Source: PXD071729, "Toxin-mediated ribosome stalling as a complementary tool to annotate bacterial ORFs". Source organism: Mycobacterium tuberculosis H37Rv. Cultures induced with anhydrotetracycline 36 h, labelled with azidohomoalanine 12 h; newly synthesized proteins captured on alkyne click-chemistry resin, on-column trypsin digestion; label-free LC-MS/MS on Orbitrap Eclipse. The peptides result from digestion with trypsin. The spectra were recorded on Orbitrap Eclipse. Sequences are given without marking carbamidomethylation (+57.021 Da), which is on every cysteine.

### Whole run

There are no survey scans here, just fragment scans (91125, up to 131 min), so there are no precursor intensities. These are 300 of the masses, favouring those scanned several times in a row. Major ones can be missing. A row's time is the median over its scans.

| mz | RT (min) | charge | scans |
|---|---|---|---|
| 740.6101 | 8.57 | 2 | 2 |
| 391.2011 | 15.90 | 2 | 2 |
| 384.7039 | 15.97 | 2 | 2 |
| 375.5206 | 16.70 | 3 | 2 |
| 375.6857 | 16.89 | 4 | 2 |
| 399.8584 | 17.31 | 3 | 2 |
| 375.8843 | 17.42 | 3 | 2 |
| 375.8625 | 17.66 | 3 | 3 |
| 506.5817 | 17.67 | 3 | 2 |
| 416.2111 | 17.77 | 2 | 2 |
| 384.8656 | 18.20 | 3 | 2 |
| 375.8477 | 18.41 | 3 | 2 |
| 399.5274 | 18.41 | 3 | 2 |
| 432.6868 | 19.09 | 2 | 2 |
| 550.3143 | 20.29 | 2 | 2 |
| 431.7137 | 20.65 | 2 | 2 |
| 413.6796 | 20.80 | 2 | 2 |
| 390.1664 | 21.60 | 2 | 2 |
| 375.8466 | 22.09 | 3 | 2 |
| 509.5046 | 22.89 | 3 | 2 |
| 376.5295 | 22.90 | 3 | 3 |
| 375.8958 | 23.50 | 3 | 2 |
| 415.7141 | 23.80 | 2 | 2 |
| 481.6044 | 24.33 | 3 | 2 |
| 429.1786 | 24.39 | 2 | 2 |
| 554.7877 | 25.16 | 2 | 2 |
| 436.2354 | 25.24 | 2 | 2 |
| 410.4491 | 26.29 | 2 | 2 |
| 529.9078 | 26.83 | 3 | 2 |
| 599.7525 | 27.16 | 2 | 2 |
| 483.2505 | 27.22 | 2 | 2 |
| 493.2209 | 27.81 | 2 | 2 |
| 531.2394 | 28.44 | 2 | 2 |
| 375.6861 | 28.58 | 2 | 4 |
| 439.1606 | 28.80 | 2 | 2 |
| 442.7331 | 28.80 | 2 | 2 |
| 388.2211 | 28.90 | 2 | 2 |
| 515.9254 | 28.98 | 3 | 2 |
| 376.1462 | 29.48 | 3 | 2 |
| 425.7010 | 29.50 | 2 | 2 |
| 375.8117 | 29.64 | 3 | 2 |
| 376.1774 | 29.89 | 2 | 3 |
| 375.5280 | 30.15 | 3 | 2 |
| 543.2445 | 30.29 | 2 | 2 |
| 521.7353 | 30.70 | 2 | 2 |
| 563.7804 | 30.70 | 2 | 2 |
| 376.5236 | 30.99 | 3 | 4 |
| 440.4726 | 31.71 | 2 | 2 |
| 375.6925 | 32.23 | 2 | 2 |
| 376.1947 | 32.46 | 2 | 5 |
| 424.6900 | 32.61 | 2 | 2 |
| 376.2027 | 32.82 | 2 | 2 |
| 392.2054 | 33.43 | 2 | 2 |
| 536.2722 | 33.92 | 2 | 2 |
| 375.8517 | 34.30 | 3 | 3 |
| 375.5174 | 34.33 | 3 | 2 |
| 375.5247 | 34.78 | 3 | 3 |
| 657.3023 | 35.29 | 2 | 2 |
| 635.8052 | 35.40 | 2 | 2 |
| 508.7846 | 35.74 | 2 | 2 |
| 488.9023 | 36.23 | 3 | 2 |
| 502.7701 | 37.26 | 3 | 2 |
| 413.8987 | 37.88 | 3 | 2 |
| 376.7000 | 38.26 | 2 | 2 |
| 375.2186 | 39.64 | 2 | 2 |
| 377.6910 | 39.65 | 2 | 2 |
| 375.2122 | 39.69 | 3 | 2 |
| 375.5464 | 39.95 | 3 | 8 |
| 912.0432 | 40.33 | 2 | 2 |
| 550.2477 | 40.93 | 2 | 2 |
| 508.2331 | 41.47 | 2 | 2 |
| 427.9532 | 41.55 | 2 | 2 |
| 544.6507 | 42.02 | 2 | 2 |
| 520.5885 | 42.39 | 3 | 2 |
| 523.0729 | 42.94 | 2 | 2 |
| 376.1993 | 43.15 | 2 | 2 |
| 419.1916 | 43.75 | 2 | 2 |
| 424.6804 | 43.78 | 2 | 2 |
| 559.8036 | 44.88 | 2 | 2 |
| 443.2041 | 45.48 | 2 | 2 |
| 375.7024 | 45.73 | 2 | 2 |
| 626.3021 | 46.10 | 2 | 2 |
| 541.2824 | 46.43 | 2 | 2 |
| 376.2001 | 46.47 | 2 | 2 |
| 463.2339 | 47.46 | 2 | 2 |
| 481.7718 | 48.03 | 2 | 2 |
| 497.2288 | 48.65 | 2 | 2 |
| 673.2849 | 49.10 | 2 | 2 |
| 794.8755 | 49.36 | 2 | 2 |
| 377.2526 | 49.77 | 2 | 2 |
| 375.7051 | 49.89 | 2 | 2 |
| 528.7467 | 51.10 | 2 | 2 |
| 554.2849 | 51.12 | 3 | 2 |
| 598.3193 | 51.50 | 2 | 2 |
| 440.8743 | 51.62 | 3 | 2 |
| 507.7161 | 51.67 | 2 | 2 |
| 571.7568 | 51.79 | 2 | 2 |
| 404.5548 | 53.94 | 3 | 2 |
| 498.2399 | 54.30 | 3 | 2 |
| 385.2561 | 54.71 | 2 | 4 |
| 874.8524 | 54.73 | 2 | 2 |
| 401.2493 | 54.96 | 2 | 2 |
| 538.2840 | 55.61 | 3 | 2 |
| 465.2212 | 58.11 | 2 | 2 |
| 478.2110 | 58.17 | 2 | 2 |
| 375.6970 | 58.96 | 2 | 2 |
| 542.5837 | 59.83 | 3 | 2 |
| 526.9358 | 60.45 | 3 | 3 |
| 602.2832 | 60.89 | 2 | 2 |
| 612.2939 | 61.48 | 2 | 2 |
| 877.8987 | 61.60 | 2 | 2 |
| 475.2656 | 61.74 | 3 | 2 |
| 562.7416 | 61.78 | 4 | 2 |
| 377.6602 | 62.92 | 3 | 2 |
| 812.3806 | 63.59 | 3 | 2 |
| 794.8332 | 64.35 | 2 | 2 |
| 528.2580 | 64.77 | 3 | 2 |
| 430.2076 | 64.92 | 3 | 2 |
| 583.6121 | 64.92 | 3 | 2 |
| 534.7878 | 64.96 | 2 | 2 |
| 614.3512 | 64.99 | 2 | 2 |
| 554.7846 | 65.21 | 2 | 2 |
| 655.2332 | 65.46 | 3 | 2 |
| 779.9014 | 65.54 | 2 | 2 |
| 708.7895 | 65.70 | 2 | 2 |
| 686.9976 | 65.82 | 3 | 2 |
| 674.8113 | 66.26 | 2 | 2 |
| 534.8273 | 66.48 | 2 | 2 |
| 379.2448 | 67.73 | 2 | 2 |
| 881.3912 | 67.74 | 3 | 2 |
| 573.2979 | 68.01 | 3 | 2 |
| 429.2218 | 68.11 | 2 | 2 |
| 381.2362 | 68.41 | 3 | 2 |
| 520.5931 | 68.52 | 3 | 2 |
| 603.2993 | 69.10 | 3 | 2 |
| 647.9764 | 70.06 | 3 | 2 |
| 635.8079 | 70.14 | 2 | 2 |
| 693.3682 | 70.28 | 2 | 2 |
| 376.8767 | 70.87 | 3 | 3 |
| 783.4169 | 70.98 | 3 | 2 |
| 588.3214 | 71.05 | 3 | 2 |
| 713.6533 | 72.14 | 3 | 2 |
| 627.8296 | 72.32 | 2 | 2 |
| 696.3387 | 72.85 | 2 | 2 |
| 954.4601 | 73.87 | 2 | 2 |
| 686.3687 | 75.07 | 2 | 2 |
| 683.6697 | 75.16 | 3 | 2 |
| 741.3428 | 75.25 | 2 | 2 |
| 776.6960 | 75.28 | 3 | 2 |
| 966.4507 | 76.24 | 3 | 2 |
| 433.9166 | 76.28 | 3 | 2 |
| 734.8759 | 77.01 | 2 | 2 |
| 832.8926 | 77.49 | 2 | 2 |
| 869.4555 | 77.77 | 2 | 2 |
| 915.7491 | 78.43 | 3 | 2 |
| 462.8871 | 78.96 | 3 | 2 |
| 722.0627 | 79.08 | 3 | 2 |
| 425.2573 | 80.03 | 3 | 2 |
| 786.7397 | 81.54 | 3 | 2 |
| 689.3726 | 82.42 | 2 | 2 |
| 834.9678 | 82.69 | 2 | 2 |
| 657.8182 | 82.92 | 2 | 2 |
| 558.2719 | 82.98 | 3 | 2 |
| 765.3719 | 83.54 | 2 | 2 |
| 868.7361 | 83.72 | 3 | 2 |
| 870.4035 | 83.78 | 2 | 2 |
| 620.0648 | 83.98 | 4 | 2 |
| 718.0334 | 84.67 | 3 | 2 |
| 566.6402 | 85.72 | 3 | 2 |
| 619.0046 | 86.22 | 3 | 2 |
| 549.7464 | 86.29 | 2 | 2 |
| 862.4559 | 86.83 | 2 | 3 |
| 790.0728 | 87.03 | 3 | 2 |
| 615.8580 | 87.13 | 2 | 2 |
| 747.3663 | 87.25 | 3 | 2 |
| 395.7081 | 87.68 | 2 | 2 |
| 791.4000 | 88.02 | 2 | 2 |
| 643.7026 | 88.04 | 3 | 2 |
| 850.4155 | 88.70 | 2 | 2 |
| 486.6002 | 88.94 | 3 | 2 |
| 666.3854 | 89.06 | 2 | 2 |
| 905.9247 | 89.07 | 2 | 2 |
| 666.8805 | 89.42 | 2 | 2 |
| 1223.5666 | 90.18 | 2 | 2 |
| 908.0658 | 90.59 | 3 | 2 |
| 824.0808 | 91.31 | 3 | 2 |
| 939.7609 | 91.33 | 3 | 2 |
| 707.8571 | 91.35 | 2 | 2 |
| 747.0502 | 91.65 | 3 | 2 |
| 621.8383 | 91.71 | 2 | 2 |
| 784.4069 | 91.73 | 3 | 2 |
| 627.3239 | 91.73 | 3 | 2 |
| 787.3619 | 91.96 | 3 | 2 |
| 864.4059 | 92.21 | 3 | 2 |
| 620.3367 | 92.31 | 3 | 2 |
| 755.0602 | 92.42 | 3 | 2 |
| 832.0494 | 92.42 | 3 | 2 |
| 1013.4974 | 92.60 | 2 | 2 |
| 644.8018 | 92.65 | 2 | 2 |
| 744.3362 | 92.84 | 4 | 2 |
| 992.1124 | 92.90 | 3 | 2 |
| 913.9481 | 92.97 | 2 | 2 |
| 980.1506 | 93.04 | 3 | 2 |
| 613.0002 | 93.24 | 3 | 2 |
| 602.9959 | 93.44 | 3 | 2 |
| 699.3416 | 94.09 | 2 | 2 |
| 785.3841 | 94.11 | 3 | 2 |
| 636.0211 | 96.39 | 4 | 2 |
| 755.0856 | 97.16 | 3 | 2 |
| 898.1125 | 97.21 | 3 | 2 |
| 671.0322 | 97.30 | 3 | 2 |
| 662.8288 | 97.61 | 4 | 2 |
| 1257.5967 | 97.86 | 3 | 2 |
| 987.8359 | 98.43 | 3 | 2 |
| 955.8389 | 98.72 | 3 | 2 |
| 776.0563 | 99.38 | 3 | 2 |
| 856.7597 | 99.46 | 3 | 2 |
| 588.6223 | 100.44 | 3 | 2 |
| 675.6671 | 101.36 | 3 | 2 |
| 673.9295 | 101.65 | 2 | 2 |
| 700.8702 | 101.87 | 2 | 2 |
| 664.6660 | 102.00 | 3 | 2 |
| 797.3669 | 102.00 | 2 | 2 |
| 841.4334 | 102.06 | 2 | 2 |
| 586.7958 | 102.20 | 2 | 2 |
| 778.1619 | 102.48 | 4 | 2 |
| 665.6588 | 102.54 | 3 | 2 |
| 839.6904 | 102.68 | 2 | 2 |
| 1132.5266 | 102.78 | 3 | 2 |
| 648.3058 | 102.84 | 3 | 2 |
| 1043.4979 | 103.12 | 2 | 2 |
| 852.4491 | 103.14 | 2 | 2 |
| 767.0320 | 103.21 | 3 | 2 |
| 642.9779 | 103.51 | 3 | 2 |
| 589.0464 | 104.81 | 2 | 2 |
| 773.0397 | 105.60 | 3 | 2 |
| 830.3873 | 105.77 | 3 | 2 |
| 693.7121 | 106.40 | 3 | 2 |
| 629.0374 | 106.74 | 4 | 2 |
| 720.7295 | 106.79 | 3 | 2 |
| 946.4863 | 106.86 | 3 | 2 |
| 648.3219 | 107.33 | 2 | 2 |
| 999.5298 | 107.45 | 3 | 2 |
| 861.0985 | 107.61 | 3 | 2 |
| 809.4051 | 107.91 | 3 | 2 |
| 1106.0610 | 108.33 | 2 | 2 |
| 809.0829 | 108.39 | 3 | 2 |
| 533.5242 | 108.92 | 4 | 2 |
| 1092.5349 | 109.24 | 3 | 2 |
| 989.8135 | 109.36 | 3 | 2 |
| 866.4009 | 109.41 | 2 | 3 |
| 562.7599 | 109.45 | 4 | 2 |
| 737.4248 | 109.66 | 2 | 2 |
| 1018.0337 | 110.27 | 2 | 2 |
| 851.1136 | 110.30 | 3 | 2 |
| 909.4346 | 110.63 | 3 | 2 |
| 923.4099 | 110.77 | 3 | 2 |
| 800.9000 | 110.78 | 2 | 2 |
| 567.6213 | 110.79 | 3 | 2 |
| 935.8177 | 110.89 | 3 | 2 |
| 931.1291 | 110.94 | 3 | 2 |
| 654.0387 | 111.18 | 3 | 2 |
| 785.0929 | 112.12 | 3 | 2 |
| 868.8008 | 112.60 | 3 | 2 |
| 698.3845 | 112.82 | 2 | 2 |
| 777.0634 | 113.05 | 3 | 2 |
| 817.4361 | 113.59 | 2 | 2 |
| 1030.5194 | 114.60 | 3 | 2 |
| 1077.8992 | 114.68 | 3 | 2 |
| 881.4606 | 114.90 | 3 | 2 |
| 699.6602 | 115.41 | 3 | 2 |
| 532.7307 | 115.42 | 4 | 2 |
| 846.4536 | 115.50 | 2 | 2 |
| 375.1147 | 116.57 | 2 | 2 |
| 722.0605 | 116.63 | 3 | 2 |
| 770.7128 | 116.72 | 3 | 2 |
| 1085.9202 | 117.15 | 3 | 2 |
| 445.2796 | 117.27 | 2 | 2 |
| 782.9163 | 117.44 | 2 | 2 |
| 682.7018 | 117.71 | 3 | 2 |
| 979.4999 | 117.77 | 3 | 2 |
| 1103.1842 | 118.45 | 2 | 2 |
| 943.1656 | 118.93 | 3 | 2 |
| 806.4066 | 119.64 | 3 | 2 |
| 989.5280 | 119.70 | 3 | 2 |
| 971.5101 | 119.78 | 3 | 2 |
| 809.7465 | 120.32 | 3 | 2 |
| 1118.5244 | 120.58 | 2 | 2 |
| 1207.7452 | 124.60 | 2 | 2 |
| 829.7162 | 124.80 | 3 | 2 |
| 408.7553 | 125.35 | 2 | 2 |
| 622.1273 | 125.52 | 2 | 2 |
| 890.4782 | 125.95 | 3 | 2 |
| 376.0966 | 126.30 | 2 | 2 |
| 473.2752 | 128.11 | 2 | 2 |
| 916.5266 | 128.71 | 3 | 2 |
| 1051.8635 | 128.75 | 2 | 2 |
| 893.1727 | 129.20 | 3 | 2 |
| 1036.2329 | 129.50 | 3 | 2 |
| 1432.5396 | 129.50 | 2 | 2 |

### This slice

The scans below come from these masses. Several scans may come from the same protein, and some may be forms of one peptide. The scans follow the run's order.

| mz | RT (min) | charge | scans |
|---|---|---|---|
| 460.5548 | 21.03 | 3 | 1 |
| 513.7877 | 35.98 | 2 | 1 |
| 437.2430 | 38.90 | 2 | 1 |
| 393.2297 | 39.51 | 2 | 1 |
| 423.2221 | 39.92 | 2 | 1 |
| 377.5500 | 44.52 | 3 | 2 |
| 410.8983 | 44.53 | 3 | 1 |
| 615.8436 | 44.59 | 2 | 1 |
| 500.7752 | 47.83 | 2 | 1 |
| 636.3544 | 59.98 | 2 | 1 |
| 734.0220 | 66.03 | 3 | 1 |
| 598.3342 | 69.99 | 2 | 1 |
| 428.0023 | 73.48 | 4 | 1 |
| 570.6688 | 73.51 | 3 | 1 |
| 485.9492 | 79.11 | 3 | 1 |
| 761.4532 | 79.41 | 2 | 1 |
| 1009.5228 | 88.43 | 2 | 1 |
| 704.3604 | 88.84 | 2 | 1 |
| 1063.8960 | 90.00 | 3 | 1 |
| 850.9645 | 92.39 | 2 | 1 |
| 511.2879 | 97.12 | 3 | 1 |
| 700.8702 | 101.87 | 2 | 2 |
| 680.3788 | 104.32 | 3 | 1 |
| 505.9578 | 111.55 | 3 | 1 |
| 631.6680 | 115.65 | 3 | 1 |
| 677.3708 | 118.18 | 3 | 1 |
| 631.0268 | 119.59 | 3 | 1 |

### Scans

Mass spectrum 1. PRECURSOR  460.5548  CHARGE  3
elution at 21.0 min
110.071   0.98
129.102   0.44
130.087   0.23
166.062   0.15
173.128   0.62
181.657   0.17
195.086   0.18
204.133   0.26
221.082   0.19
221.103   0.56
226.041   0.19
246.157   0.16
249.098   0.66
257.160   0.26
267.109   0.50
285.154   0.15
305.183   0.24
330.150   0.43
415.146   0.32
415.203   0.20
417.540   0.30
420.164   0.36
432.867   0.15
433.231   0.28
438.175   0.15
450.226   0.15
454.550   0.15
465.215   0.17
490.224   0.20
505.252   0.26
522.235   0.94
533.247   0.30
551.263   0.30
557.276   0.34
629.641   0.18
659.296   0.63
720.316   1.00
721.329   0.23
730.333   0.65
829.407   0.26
Peak assignments: 110.071 imm H, 129.102 y1-H2O, 130.087 y1-NH3, 195.086 int(HG), 204.133 y2, 249.098 b2-H2O, 267.109 b2, 285.154 int(GGGI), 305.183 y3, 330.150 y6++, 415.203 y8++, 417.540 y13+++, 420.164 b5-H2O, 438.175 b5, 454.550 precursor-H2O+++, 465.215 y4, 522.235 y5, 533.247 b6-H2O, 551.263 b6, 557.276 y12++, 659.296 y6, 730.333 y7, 829.407 y8
Peptide: EHGGGIVAHGCTGK
Certainty: secure, 99%
Also possible: nothing close

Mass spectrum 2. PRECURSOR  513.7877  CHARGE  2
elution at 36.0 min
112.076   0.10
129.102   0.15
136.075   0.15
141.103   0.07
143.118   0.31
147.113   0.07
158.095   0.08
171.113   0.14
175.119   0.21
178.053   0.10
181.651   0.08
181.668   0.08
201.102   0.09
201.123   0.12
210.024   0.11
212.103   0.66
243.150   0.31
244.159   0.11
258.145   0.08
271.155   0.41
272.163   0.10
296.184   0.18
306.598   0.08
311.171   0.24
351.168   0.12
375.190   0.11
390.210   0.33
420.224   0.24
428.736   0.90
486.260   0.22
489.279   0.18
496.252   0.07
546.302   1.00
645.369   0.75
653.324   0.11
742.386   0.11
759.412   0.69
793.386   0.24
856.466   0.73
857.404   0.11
Peak assignments: 143.118 a2, 158.095 y1-NH3, 171.113 b2, 175.119 y1, 212.103 int(PN), 311.171 int(PNV), 390.210 y3, 420.224 y8-NH3++, 428.736 y8++, 489.279 y4, 546.302 y5, 645.369 y6, 742.386 y7-NH3, 759.412 y7, 856.466 y8
Peptide: VAPNVGVSQR
Certainty: secure, 99%
Also possible: nothing close

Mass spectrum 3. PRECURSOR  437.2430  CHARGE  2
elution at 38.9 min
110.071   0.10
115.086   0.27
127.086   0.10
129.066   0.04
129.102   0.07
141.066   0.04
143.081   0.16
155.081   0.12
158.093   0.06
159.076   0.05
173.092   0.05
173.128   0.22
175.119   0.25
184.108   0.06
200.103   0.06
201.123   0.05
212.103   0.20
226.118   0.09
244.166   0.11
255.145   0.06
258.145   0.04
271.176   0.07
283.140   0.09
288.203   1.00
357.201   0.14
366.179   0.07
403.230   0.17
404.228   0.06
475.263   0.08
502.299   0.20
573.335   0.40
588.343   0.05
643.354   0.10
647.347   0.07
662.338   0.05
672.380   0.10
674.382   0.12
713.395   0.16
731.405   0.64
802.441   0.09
Peak assignments: 115.086 a2, 129.066 int(AG), 141.066 int(GT-H2O), 143.081 b2, 155.081 int(TA-H2O), 158.093 y1-NH3, 159.076 int(GT), 173.092 int(TA), 175.119 y1, 200.103 b3, 271.176 y2-NH3, 283.140 b4-H2O, 288.203 y2, 357.201 y7-H2O++, 403.230 y3, 502.299 y4, 573.335 y5, 674.382 y6, 713.395 y7-H2O, 731.405 y7, 802.441 y8
Peptide: AAGTAVDLR
Certainty: secure, 99%
Also possible: nothing close

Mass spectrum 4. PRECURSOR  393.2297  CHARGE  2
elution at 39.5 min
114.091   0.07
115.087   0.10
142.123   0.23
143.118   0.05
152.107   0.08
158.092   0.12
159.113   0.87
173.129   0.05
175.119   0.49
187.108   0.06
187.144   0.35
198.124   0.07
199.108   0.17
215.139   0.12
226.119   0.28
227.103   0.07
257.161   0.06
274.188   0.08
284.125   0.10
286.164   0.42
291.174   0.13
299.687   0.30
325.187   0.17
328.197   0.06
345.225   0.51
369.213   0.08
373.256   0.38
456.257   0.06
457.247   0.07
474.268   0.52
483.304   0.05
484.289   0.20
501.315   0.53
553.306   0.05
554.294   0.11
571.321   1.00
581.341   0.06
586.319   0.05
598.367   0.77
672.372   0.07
Peak assignments: 158.092 y1-NH3, 175.119 y1, 187.144 a2, 199.108 int(TP), 215.139 b2, 227.103 int(PE), 284.125 int(PEG), 286.164 y5++, 328.197 y3-NH3, 345.225 y3, 456.257 y4-H2O, 474.268 y4, 553.306 y5-H2O, 554.294 y5-NH3, 571.321 y5, 672.372 y6
Peptide: ITPEGIR
Certainty: secure, 99%
Also possible: nothing close

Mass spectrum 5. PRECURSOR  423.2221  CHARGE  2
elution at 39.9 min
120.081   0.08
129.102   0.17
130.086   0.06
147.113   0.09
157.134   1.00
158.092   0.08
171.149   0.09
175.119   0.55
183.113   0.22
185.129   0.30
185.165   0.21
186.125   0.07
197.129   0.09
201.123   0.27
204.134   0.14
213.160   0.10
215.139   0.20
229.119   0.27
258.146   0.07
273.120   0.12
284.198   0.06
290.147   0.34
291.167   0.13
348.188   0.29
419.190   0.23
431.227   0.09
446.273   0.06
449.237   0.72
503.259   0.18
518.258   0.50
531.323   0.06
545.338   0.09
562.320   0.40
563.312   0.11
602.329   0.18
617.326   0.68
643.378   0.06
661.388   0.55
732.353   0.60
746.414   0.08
Peak assignments: 158.092 y1-NH3, 175.119 y1, 201.123 a2, 229.119 b2, 273.120 y2-NH3, 290.147 y2, 419.190 y3, 518.258 y4, 617.326 y5, 732.353 y6
Peptide: LDVVEDR
Certainty: secure, 99%
Also possible: nothing close
Probable co-eluting peptide: AIVITGSGK, 2+, precursor 423.26. Ions: 147.113 y1, 185.129 b2, 204.134 y2, 284.198 b3, 291.167 y3, 348.188 y4, 449.237 y5, 562.320 y6, 661.388 y7

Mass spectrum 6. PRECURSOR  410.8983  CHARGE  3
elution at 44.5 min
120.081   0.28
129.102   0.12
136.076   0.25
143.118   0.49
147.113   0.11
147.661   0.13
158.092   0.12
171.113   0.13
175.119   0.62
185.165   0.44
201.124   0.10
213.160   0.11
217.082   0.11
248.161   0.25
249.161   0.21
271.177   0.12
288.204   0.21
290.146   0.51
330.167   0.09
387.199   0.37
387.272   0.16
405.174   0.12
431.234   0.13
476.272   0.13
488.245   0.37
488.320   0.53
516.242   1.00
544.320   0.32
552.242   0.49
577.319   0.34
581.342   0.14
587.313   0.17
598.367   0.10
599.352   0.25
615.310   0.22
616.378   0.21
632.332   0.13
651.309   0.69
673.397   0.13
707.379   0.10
Peak assignments: 158.092 y1-NH3, 175.119 y1, 271.177 y2-NH3, 288.204 y2, 387.199 b3, 387.272 y3, 488.245 a4, 488.320 y4, 516.242 b4, 587.313 a5, 598.367 y5-H2O, 599.352 y5-NH3, 615.310 b5, 616.378 y5
Peptide: RTEEVQTVLR
Certainty: secure, 99%
Also possible: nothing close

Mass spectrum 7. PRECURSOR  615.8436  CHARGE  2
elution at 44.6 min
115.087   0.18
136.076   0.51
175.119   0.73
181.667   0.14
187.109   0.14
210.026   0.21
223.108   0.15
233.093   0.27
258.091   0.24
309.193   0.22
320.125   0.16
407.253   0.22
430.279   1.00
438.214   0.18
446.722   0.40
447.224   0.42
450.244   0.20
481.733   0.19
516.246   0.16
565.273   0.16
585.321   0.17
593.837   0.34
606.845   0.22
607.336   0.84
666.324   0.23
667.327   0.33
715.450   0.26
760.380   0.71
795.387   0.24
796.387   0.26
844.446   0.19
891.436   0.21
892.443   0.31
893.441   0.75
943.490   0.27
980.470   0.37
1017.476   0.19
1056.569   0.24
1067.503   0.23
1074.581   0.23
Peak assignments: 175.119 y1, 516.246 b4, 606.845 precursor-H2O++, 607.336 precursor-NH3++, 715.450 y6, 943.490 b8, 1056.569 b9, 1074.581 y9
Peptide: RTEEVQTVLR
Certainty: probable, 90%
Also possible: nothing close
Probable co-eluting peptide: YSSPQTDFQR, 2+, precursor 614.78. Ions: 450.244 y3, 565.273 y4, 666.324 y5, 891.436 y7

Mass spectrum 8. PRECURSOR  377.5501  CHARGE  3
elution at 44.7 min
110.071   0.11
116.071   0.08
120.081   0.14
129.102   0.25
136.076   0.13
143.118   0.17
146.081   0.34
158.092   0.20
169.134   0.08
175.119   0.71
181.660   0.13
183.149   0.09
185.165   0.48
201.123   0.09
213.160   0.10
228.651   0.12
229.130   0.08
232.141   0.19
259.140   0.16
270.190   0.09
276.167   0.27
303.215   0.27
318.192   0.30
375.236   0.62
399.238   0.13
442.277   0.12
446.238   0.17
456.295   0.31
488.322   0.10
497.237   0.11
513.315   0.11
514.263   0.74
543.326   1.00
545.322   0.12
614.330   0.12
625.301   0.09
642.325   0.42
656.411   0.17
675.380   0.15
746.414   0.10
Peak assignments: 158.092 y1-NH3, 175.119 y1, 259.140 y2-NH3, 270.190 b2, 276.167 y2, 375.236 y3, 399.238 b3, 488.322 y4, 497.237 b4-NH3, 514.263 b4, 614.330 a6, 625.301 b6-NH3, 642.325 b6
Peptide: RLEDAGLVTR at M+1
Certainty: secure, 99%
Also possible: nothing close

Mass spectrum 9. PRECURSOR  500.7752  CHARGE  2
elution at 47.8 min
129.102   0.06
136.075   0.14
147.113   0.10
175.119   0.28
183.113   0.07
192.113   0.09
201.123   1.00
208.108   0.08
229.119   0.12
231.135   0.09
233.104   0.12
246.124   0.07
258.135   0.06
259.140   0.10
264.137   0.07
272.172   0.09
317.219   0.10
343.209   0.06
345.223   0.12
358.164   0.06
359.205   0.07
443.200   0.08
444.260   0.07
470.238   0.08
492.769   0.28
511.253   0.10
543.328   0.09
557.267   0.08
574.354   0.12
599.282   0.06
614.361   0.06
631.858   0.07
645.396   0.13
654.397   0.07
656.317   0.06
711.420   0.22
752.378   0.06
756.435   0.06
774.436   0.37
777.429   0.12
Peak assignments: 129.102 y1-H2O, 147.113 y1, 317.219 y3, 574.354 y6, 711.420 y7
Peptide: TTSHGTVAVK
Certainty: favoured, 75%
Also possible: none of these [outside chance, 25%]

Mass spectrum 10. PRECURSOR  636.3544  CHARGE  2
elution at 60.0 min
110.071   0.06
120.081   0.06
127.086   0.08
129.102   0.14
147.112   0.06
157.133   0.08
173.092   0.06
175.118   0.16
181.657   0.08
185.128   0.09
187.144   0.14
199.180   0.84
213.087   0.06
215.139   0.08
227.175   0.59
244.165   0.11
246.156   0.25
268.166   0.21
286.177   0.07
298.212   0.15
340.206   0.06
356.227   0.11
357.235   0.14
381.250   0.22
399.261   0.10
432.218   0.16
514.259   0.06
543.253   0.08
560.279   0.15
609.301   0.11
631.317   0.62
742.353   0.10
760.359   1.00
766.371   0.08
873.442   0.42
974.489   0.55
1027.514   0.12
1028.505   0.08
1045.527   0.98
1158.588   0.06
Peak assignments: 157.133 int(LA-CO), 173.092 int(AT), 175.118 y1, 185.128 int(LA), 187.144 int(TI-CO), 199.180 a2, 215.139 int(TI), 227.175 b2, 246.156 y2, 268.166 int(LAT-H2O), 286.177 int(LAT), 298.212 b3, 381.250 b4-H2O, 399.261 b4, 432.218 y4, 514.259 y10-H2O++, 543.253 y5-NH3, 560.279 y5, 631.317 y6, 742.353 y7-H2O, 760.359 y7, 873.442 y8, 974.489 y9, 1027.514 y10-H2O, 1028.505 y10-NH3, 1045.527 y10
Peptide: LLATIEAQGEAR
Certainty: secure, 99%
Also possible: nothing close

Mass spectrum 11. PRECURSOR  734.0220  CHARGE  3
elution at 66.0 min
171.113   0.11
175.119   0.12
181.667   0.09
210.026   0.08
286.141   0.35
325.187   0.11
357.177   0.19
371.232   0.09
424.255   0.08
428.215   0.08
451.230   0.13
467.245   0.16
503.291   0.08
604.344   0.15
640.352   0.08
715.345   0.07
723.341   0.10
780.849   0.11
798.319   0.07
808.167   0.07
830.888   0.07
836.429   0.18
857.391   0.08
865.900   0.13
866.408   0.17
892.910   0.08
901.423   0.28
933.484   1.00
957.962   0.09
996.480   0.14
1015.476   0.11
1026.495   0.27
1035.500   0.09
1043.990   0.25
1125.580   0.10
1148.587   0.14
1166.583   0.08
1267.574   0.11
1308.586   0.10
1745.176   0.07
Peak assignments: 171.113 b2, 175.119 y1, 286.141 b3, 357.177 int(GDLA), 467.245 y8++, 503.291 y4, 604.344 y5, 723.341 y12++, 780.849 y13++, 836.429 y7, 857.391 y15-NH3++, 865.900 y15++, 866.408 y15++ isotope, 892.910 y16-NH3++, 901.423 y16++, 933.484 y8, 957.962 y17++, 1015.476 y18++, 1043.990 y19++, 1148.587 y10, 1267.574 b12
Peptide: IGDLAAVDHCSQPTMTTQVR
Certainty: secure, 99%
Also possible: nothing close

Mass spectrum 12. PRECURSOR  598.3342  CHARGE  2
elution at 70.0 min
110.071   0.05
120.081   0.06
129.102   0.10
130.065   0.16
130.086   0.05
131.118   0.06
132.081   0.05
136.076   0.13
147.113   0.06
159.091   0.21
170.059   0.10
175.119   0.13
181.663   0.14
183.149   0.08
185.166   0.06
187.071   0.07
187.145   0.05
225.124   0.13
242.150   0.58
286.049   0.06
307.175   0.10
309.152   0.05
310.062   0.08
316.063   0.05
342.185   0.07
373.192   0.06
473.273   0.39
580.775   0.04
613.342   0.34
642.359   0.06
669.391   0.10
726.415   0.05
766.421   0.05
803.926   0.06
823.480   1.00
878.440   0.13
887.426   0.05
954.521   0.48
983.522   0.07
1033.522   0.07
Peak assignments: 175.119 y1, 225.124 b2-NH3, 242.150 b2, 307.175 y6++, 342.185 int(MPL), 373.192 b3, 613.342 y6, 823.480 y8, 954.521 y9
Peptide: IQMPLPAAQAR
Certainty: secure, 99%
Also possible: nothing close

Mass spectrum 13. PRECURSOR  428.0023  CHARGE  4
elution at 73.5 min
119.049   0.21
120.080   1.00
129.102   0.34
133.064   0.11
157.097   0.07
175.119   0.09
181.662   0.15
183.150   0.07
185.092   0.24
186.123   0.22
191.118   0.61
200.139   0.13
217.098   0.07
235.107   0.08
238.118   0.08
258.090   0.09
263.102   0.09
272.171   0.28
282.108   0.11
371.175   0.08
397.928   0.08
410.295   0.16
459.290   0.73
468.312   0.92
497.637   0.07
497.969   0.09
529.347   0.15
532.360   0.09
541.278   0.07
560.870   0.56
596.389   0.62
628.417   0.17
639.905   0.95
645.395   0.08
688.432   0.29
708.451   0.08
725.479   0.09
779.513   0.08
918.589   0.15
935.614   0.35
Peak assignments: 120.080 imm F, 157.097 int(PS-CO), 175.119 y1, 185.092 int(PS), 186.123 int(GK), 191.118 a2, 235.107 int(FD-CO), 263.102 int(FD), 272.171 y2, 397.928 y11+++, 459.290 y13+++, 468.312 y8++, 497.637 y14+++, 497.969 y14+++ isotope, 532.360 y9++, 560.870 y10++, 596.389 y11++, 639.905 y12++, 688.432 y13++, 708.451 y6-NH3, 725.479 y6, 918.589 y8-NH3, 935.614 y8
Peptide: AFDPSAGKPLAIIRPR
Certainty: secure, 99%
Also possible: nothing close

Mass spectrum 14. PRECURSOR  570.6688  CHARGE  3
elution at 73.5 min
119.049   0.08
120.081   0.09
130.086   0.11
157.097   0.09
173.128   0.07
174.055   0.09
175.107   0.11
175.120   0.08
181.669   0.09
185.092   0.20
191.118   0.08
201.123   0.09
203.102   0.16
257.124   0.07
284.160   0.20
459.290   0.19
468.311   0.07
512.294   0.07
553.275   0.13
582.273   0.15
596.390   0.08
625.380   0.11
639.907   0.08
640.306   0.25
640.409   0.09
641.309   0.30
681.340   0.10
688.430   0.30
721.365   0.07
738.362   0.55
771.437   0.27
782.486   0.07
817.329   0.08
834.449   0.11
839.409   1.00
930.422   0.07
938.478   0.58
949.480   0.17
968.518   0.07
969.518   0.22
Peak assignments: 120.081 imm F, 175.120 y1, 191.118 a2, 459.290 y13+++, 468.311 y8++, 596.390 y11++, 639.907 y12++, 640.409 y12++ isotope, 688.430 y13++
Peptide: AFDPSAGKPLAIIRPR at M+1
Certainty: probable, 90%
Also possible: nothing close

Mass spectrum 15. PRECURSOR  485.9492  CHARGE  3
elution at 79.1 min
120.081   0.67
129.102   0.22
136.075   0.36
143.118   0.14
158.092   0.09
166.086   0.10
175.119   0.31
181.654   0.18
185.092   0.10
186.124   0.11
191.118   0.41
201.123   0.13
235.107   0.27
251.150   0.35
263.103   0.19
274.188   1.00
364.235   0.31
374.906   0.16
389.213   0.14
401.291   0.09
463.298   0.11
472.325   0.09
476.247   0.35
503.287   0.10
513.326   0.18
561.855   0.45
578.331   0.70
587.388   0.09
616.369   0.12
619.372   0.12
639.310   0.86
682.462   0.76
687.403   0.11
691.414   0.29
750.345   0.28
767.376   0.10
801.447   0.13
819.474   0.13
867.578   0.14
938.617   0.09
Relative to scan 13, this peptide measures about 253.15 Da lighter. Recurring here: scan 13's y1. Shifted by that mass, divided by the ion's charge: scan 13's y6 to 472.325 (y4 here), y8 to 682.462 (y6 here), y12++ to 513.326 (y10++ here), y13++ to 561.855 (y11++ here), y13+++ to 374.906 (y11+++ here).
Peak assignments: 120.081 imm F, 158.092 y1-NH3, 175.119 y1, 191.118 a2, 374.906 y11+++, 401.291 y3, 472.325 y4, 513.326 y10++, 561.855 y11++, 619.372 y12++, 682.462 y6, 867.578 y8, 938.617 y9
Peptide: AFDPSAGKPLAIIR
Certainty: secure, 99%
Also possible: nothing close

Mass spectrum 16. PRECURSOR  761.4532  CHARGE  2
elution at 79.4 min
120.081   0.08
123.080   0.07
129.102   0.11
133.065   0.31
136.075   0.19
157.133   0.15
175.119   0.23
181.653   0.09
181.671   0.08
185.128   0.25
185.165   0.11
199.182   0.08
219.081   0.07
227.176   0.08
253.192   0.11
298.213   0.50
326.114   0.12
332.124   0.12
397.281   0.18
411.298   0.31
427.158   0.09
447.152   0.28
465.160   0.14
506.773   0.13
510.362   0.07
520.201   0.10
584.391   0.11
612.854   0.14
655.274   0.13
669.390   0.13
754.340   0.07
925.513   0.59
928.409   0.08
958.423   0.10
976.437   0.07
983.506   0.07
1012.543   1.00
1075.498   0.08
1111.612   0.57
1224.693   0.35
Peak assignments: 129.102 y1-H2O, 157.133 a2, 185.128 b2, 199.182 int(LI-CO), 227.176 int(LI), 298.213 b3, 411.298 b4, 506.773 y9++, 510.362 b5, 584.391 y5, 612.854 y11++, 669.390 y12++, 925.513 y8, 1012.543 y9, 1111.612 y10, 1224.693 y11
Peptide: ALILVSPEDRPALK
Certainty: probable, 90%
Also possible: nothing close

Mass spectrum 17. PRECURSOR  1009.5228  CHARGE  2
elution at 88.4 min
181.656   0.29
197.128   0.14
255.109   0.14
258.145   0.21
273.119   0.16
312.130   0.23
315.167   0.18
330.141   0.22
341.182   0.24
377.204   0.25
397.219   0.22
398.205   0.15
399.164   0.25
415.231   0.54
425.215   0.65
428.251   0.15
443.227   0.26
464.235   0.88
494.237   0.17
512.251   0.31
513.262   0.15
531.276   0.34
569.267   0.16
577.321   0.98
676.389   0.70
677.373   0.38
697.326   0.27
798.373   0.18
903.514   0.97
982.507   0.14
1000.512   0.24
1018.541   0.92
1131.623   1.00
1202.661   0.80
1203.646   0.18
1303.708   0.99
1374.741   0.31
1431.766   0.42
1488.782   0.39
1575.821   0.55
Peak assignments: 255.109 b4-H2O, 258.145 y2-H2O, 273.119 b4, 312.130 b5-H2O, 315.167 int(GSGL), 330.141 b5, 377.204 y3, 415.231 a6, 425.215 b6-H2O, 443.227 b6, 464.235 y4, 512.251 b7-H2O, 569.267 b8-H2O, 577.321 y5, 676.389 y6, 697.326 b10-H2O, 798.373 b11-H2O, 903.514 y9, 982.507 b13-H2O, 1000.512 b13, 1018.541 y10, 1131.623 y11, 1202.661 y12, 1303.708 y13, 1374.741 y14, 1431.766 y15, 1488.782 y16, 1575.821 y17
Peptide: GAGSGLSGGATALDGGIVLSTEK
Certainty: secure, 99%
Also possible: nothing close

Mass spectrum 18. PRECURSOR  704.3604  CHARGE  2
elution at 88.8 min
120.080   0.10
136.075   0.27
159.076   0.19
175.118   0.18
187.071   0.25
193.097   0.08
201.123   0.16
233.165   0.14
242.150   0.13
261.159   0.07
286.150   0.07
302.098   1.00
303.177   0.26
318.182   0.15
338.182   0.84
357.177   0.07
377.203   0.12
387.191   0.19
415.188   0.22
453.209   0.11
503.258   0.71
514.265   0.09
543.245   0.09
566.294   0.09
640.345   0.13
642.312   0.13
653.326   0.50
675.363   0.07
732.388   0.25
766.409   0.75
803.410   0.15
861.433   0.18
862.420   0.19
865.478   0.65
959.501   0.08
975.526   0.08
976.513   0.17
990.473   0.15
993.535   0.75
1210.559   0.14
Peak assignments: 136.075 imm Y, 159.076 a2, 175.118 y1, 187.071 b2, 201.123 int(LS), 242.150 int(IQ), 302.098 b3, 338.182 y2, 357.177 int(DIQ), 453.209 y3, 543.245 b5, 566.294 y4, 642.312 b6, 653.326 y5, 766.409 y6, 865.478 y7, 975.526 y8-H2O, 976.513 y8-NH3, 993.535 y8
Peptide: DADIQVLSIDYR
Certainty: secure, 99%
Also possible: nothing close
Probable co-eluting peptide: LFGAPPGYVGYEEGGQLTEK, 3+, precursor 704.68. Ions: 261.159 b2, 318.182 b3, 377.203 y3, 640.345 b7, 675.363 y6, 732.388 y7, 803.410 b8, 861.433 y8, 959.501 b10, 990.473 y9, 1210.559 y11

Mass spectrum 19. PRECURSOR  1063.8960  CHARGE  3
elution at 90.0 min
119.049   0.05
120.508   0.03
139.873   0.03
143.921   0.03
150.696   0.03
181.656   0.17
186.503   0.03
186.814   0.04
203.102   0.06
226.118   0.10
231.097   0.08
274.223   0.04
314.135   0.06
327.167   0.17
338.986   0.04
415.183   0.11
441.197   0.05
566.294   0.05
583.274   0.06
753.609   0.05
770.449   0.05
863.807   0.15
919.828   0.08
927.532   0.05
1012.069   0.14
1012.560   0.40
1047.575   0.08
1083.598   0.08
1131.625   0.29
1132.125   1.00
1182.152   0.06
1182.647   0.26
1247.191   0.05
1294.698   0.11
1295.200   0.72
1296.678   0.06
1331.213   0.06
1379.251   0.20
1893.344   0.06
Peak assignments: 203.102 a2, 226.118 int(PAG), 231.097 b2, 314.135 b3-H2O, 327.167 int(PQT), 415.183 b4-H2O, 566.294 int(PQTPAA), 583.274 b6-H2O, 770.449 y7, 1012.069 y19++, 1047.575 y20++, 1131.625 y22++, 1132.125 y22++ isotope, 1182.152 y23++, 1182.647 y23++ isotope, 1294.698 y25++, 1295.200 y25++ isotope
Peptide: TETTPAPQTPAAPAGPAQSFVLERPIQTVGR at M+1
Certainty: uncertain, 55%
Also possible: none of these [uncertain, 45%]

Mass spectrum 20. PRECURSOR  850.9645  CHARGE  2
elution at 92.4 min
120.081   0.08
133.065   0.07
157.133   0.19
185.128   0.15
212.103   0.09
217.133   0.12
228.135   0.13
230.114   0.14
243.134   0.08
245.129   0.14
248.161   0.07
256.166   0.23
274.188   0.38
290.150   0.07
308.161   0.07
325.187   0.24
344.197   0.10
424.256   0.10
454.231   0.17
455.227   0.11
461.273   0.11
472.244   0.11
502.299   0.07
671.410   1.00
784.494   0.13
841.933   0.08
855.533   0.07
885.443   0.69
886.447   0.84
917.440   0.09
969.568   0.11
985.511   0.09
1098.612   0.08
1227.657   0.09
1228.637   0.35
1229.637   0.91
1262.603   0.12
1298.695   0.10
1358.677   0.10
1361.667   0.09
Peak assignments: 120.081 imm F, 157.133 a2, 185.128 b2, 248.161 y2, 256.166 b3, 290.150 int(AFA), 325.187 int(PIN), 424.256 int(PINV), 461.273 y4, 671.410 y6, 784.494 y7, 855.533 y8, 917.440 b9, 969.568 y9, 1098.612 y10, 1227.657 y11, 1298.695 y12
Peptide: AIAFAEENAIPINVTK
Certainty: secure, 99%
Also possible: nothing close
Probable co-eluting peptide: QTLEPFVPGGGDLDVR, 2+, precursor 850.44. Ions: 230.114 b2, 274.188 y2, 472.244 b4, 502.299 y4, 885.443 y9, 1228.637 y12

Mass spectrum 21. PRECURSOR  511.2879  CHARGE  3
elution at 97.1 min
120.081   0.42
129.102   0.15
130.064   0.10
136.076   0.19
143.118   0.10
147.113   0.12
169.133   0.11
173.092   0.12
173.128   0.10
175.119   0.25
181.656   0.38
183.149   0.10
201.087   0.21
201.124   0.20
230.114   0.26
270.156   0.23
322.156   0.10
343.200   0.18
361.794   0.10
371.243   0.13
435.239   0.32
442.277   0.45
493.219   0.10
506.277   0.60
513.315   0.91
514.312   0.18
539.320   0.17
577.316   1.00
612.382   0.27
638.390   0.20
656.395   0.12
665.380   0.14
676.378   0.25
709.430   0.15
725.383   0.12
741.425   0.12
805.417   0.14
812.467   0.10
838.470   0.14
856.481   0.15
Peak assignments: 173.092 int(AE-CO), 173.128 int(TV-CO), 175.119 y1, 201.087 int(AE), 201.124 int(TV), 230.114 b2, 322.156 y2, 343.200 b3, 371.243 y3-CH4SO, 435.239 y3, 442.277 y4-CH4SO, 506.277 y4, 513.315 y5-CH4SO, 539.320 b5-H2O, 577.316 y5, 612.382 y6-CH4SO, 638.390 b6-H2O, 656.395 b6, 676.378 y6, 709.430 b7-H2O, 741.425 y7-CH4SO, 805.417 y7, 812.467 y8-CH4SO, 838.470 b8-H2O, 856.481 b8
Peptide: TQLLTVAEVAALM[+15.9949]R
Certainty: secure, 99%
Also possible: nothing close

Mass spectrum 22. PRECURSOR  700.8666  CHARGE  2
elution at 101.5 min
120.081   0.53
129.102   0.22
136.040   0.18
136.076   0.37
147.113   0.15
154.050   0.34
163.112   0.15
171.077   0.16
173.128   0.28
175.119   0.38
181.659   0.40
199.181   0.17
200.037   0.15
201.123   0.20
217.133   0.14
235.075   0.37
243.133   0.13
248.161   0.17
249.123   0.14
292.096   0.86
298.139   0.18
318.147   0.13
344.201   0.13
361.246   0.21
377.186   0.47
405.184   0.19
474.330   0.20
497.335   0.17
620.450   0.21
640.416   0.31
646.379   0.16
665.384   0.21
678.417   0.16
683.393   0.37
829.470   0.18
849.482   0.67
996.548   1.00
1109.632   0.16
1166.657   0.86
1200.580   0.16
Peak assignments: 120.081 imm F, 129.102 y1-H2O, 147.113 y1, 171.077 b2-CH4SO, 235.075 b2, 248.161 y2, 292.096 b3, 318.147 int(M[+15.9949]GL), 361.246 y3, 377.186 a4, 405.184 b4, 474.330 y4, 678.417 y6, 849.482 y8, 996.548 y9, 1109.632 y10, 1166.657 y11
Peptide: SM[+15.9949]GLFGNGFLLTK
Certainty: secure, 99%
Also possible: nothing close

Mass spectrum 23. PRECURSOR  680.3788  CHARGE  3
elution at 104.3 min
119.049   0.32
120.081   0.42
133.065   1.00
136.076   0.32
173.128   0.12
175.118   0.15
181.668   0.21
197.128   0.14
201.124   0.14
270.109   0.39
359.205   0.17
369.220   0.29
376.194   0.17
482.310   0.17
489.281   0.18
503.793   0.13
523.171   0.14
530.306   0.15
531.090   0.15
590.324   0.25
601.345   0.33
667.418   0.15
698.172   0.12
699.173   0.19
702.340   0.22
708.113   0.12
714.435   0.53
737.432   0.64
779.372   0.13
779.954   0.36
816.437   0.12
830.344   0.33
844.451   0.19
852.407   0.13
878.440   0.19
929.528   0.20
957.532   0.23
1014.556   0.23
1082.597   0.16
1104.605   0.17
Peak assignments: 136.076 imm Y, 175.118 y1, 270.109 int(GPD), 530.306 y4, 601.345 y5, 714.435 y6, 844.451 b7, 957.532 b8, 1014.556 b9, 1082.597 y10
Peptide: RPWLAGYLGPDVLALNQR
Certainty: probable, 90%
Also possible: nothing close

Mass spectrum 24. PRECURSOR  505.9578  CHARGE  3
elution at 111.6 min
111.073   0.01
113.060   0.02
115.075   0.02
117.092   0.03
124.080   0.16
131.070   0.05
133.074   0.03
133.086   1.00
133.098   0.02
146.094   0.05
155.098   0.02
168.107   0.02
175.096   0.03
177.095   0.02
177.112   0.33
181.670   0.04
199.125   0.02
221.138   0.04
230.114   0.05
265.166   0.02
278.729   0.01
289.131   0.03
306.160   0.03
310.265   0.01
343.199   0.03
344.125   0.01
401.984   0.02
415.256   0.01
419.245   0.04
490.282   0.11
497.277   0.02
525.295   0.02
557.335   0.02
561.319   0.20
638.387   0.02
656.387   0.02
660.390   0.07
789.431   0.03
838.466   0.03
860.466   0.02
Compared with scan 21, this peptide measures about 15.99 Da lighter. Recurring here: that scan's b2 and b3. Shifted by that mass: scan 21's y2 to 306.160, y3 to 419.245, y4 to 490.282, y5 to 561.319, y6 to 660.390.
Peak assignments: 230.114 b2, 289.131 y2-NH3, 306.160 y2, 343.199 b3, 419.245 y3, 490.282 y4, 557.335 b5, 561.319 y5, 638.387 b6-H2O, 660.390 y6, 789.431 y7, 838.466 b8-H2O, 860.466 y8
Peptide: TQLLTVAEVAALMR
Certainty: secure, 99%
Also possible: nothing close

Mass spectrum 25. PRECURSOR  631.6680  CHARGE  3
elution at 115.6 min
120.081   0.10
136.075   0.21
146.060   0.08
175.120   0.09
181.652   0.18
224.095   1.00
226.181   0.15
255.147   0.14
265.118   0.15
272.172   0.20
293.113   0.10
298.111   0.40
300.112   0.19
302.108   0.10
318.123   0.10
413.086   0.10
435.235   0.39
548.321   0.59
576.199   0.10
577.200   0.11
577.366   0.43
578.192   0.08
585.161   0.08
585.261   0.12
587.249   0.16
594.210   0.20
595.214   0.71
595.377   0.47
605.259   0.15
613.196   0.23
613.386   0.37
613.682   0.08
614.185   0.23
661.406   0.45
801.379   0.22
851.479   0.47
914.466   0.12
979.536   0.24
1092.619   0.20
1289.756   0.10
Peak assignments: 136.075 imm Y, 175.120 y1, 255.147 y2-NH3, 265.118 a2, 272.172 y2, 293.113 b2, 435.235 y3, 548.321 y4, 587.249 b6-H2O, 605.259 b6, 661.406 y5, 801.379 b8, 851.479 y6, 914.466 b9, 979.536 y7, 1092.619 y8
Peptide: YEGGPTPVLQW[+3.9949]LLYPR
Certainty: probable, 90%
Also possible: nothing close

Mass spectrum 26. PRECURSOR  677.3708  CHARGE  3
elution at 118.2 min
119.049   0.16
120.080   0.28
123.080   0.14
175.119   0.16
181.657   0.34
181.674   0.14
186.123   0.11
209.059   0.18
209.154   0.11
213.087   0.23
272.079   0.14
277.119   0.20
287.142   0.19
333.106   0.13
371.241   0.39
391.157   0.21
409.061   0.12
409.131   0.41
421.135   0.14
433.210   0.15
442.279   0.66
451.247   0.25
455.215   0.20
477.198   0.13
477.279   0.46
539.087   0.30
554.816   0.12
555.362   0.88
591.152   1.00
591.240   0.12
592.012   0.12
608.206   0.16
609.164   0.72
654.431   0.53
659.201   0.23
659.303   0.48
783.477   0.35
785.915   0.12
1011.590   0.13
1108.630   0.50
Peak assignments: 120.080 imm F, 175.119 y1, 186.123 y3++, 277.119 b2, 371.241 y3, 433.210 b4, 442.279 y4, 455.215 int(PDLE), 554.816 y10++, 555.362 y5, 654.431 y6, 783.477 y7, 1011.590 y9, 1108.630 y10
Peptide: FEVGFASLAPDLEVLAPVR
Certainty: secure, 99%
Also possible: nothing close

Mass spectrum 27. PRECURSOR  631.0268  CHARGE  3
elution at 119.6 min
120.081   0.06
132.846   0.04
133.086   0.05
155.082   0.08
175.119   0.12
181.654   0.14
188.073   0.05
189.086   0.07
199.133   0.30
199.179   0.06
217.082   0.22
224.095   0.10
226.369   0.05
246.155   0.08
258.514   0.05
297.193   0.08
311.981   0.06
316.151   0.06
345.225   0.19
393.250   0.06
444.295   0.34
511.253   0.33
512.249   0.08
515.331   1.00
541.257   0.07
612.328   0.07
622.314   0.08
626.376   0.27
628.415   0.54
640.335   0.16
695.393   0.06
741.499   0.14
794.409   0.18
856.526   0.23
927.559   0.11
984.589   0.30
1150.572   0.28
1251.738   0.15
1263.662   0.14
Peak assignments: 155.082 int(GP), 175.119 y1, 189.086 a2, 217.082 b2, 246.155 y2, 316.151 b3, 345.225 y3, 444.295 y4, 511.253 int(PGLGAD), 515.331 y5, 622.314 b7-H2O, 626.376 y13++, 628.415 y6, 640.335 b7, 741.499 y7, 794.409 b9, 856.526 y8, 927.559 y9, 984.589 y10, 1150.572 b13, 1251.738 y13, 1263.662 b14
Peptide: SEVGGPLPGLGADLLAVVAR
Certainty: secure, 99%
Also possible: nothing close

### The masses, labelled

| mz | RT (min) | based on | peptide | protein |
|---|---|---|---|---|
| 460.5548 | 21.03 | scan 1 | EHGGGIVAHGCTGK | argG |
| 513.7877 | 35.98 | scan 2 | VAPNVGVSQR | lipW |
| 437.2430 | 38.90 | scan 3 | AAGTAVDLR | lipN |
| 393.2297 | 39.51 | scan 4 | ITPEGIR | Conserved protein (P71885) |
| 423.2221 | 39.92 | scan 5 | LDVVEDR | argG |
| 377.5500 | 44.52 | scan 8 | RLEDAGLVTR at M+1 | Conserved protein (P71885) |
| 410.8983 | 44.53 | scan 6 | RTEEVQTVLR | Probable oxidoreductase (Q11061) |
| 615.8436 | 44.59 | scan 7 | RTEEVQTVLR | Probable oxidoreductase (Q11061) |
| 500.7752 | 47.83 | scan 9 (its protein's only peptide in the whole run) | TTSHGTVAVK (uncertain) | Uncharacterized protein (A0A654ZEX7), if the peptide is right (rests on one peptide) |
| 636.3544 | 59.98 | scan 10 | LLATIEAQGEAR | Conserved protein (P71885) |
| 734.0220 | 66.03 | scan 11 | IGDLAAVDHCSQPTMTTQVR | Conserved protein (P71885) |
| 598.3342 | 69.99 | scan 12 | IQMPLPAAQAR | Conserved protein (P71885) |
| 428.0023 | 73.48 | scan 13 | AFDPSAGKPLAIIRPR | Probable oxidoreductase (Q11061) |
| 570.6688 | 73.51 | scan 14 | AFDPSAGKPLAIIRPR at M+1 | Probable oxidoreductase (Q11061) |
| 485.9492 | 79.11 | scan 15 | AFDPSAGKPLAIIR | Probable oxidoreductase (Q11061) |
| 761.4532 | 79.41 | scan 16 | ALILVSPEDRPALK | rpsI |
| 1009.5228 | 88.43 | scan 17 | GAGSGLSGGATALDGGIVLSTEK | Probable oxidoreductase (Q11061) |
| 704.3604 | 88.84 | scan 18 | DADIQVLSIDYR | lipN |
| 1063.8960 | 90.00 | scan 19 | TETTPAPQTPAAPAGPAQSFVLERPIQTVGR at M+1 (uncertain) | rpsI, if the peptide is right |
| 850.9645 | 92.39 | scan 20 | AIAFAEENAIPINVTK | argG |
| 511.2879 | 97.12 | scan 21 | TQLLTVAEVAALM[+15.9949]R | Rv0500A |
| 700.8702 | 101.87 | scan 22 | SM[+15.9949]GLFGNGFLLTK | lipN |
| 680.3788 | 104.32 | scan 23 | RPWLAGYLGPDVLALNQR | Probable oxidoreductase (Q11061) |
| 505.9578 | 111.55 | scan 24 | TQLLTVAEVAALMR | Rv0500A |
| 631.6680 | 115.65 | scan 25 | YEGGPTPVLQW[+3.9949]LLYPR | lipN |
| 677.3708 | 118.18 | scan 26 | FEVGFASLAPDLEVLAPVR | argG |
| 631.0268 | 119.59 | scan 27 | SEVGGPLPGLGADLLAVVAR | Conserved protein (P71885) |

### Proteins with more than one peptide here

- Scans 1, 5, 20 and 26: 4 peptides of Argininosuccinate synthase (argG, P9WPW7). These scans cover residues 108-121, 128-146, 155-170 and 256-262 of its 398 residues.
- Scans 3, 18, 22 and 25: 4 peptides of Carboxylic ester hydrolase LipN (lipN, P95125). These scans cover residues 163-174, 235-250, 259-271 and 331-339 of its 376 residues.
- Scans 4, 8, 10, 11, 12 and 27: 6 peptides of Conserved protein (Rv2327, P71885). These scans cover residues 11-30, 39-91 and 105-111 of its 163 residues.
- Scans 6, 7, 13, 14, 15, 17 and 23: 5 peptides of Probable oxidoreductase (Rv1257c, Q11061). These scans cover residues 33-58, 71-93 and 421-438 of its 455 residues.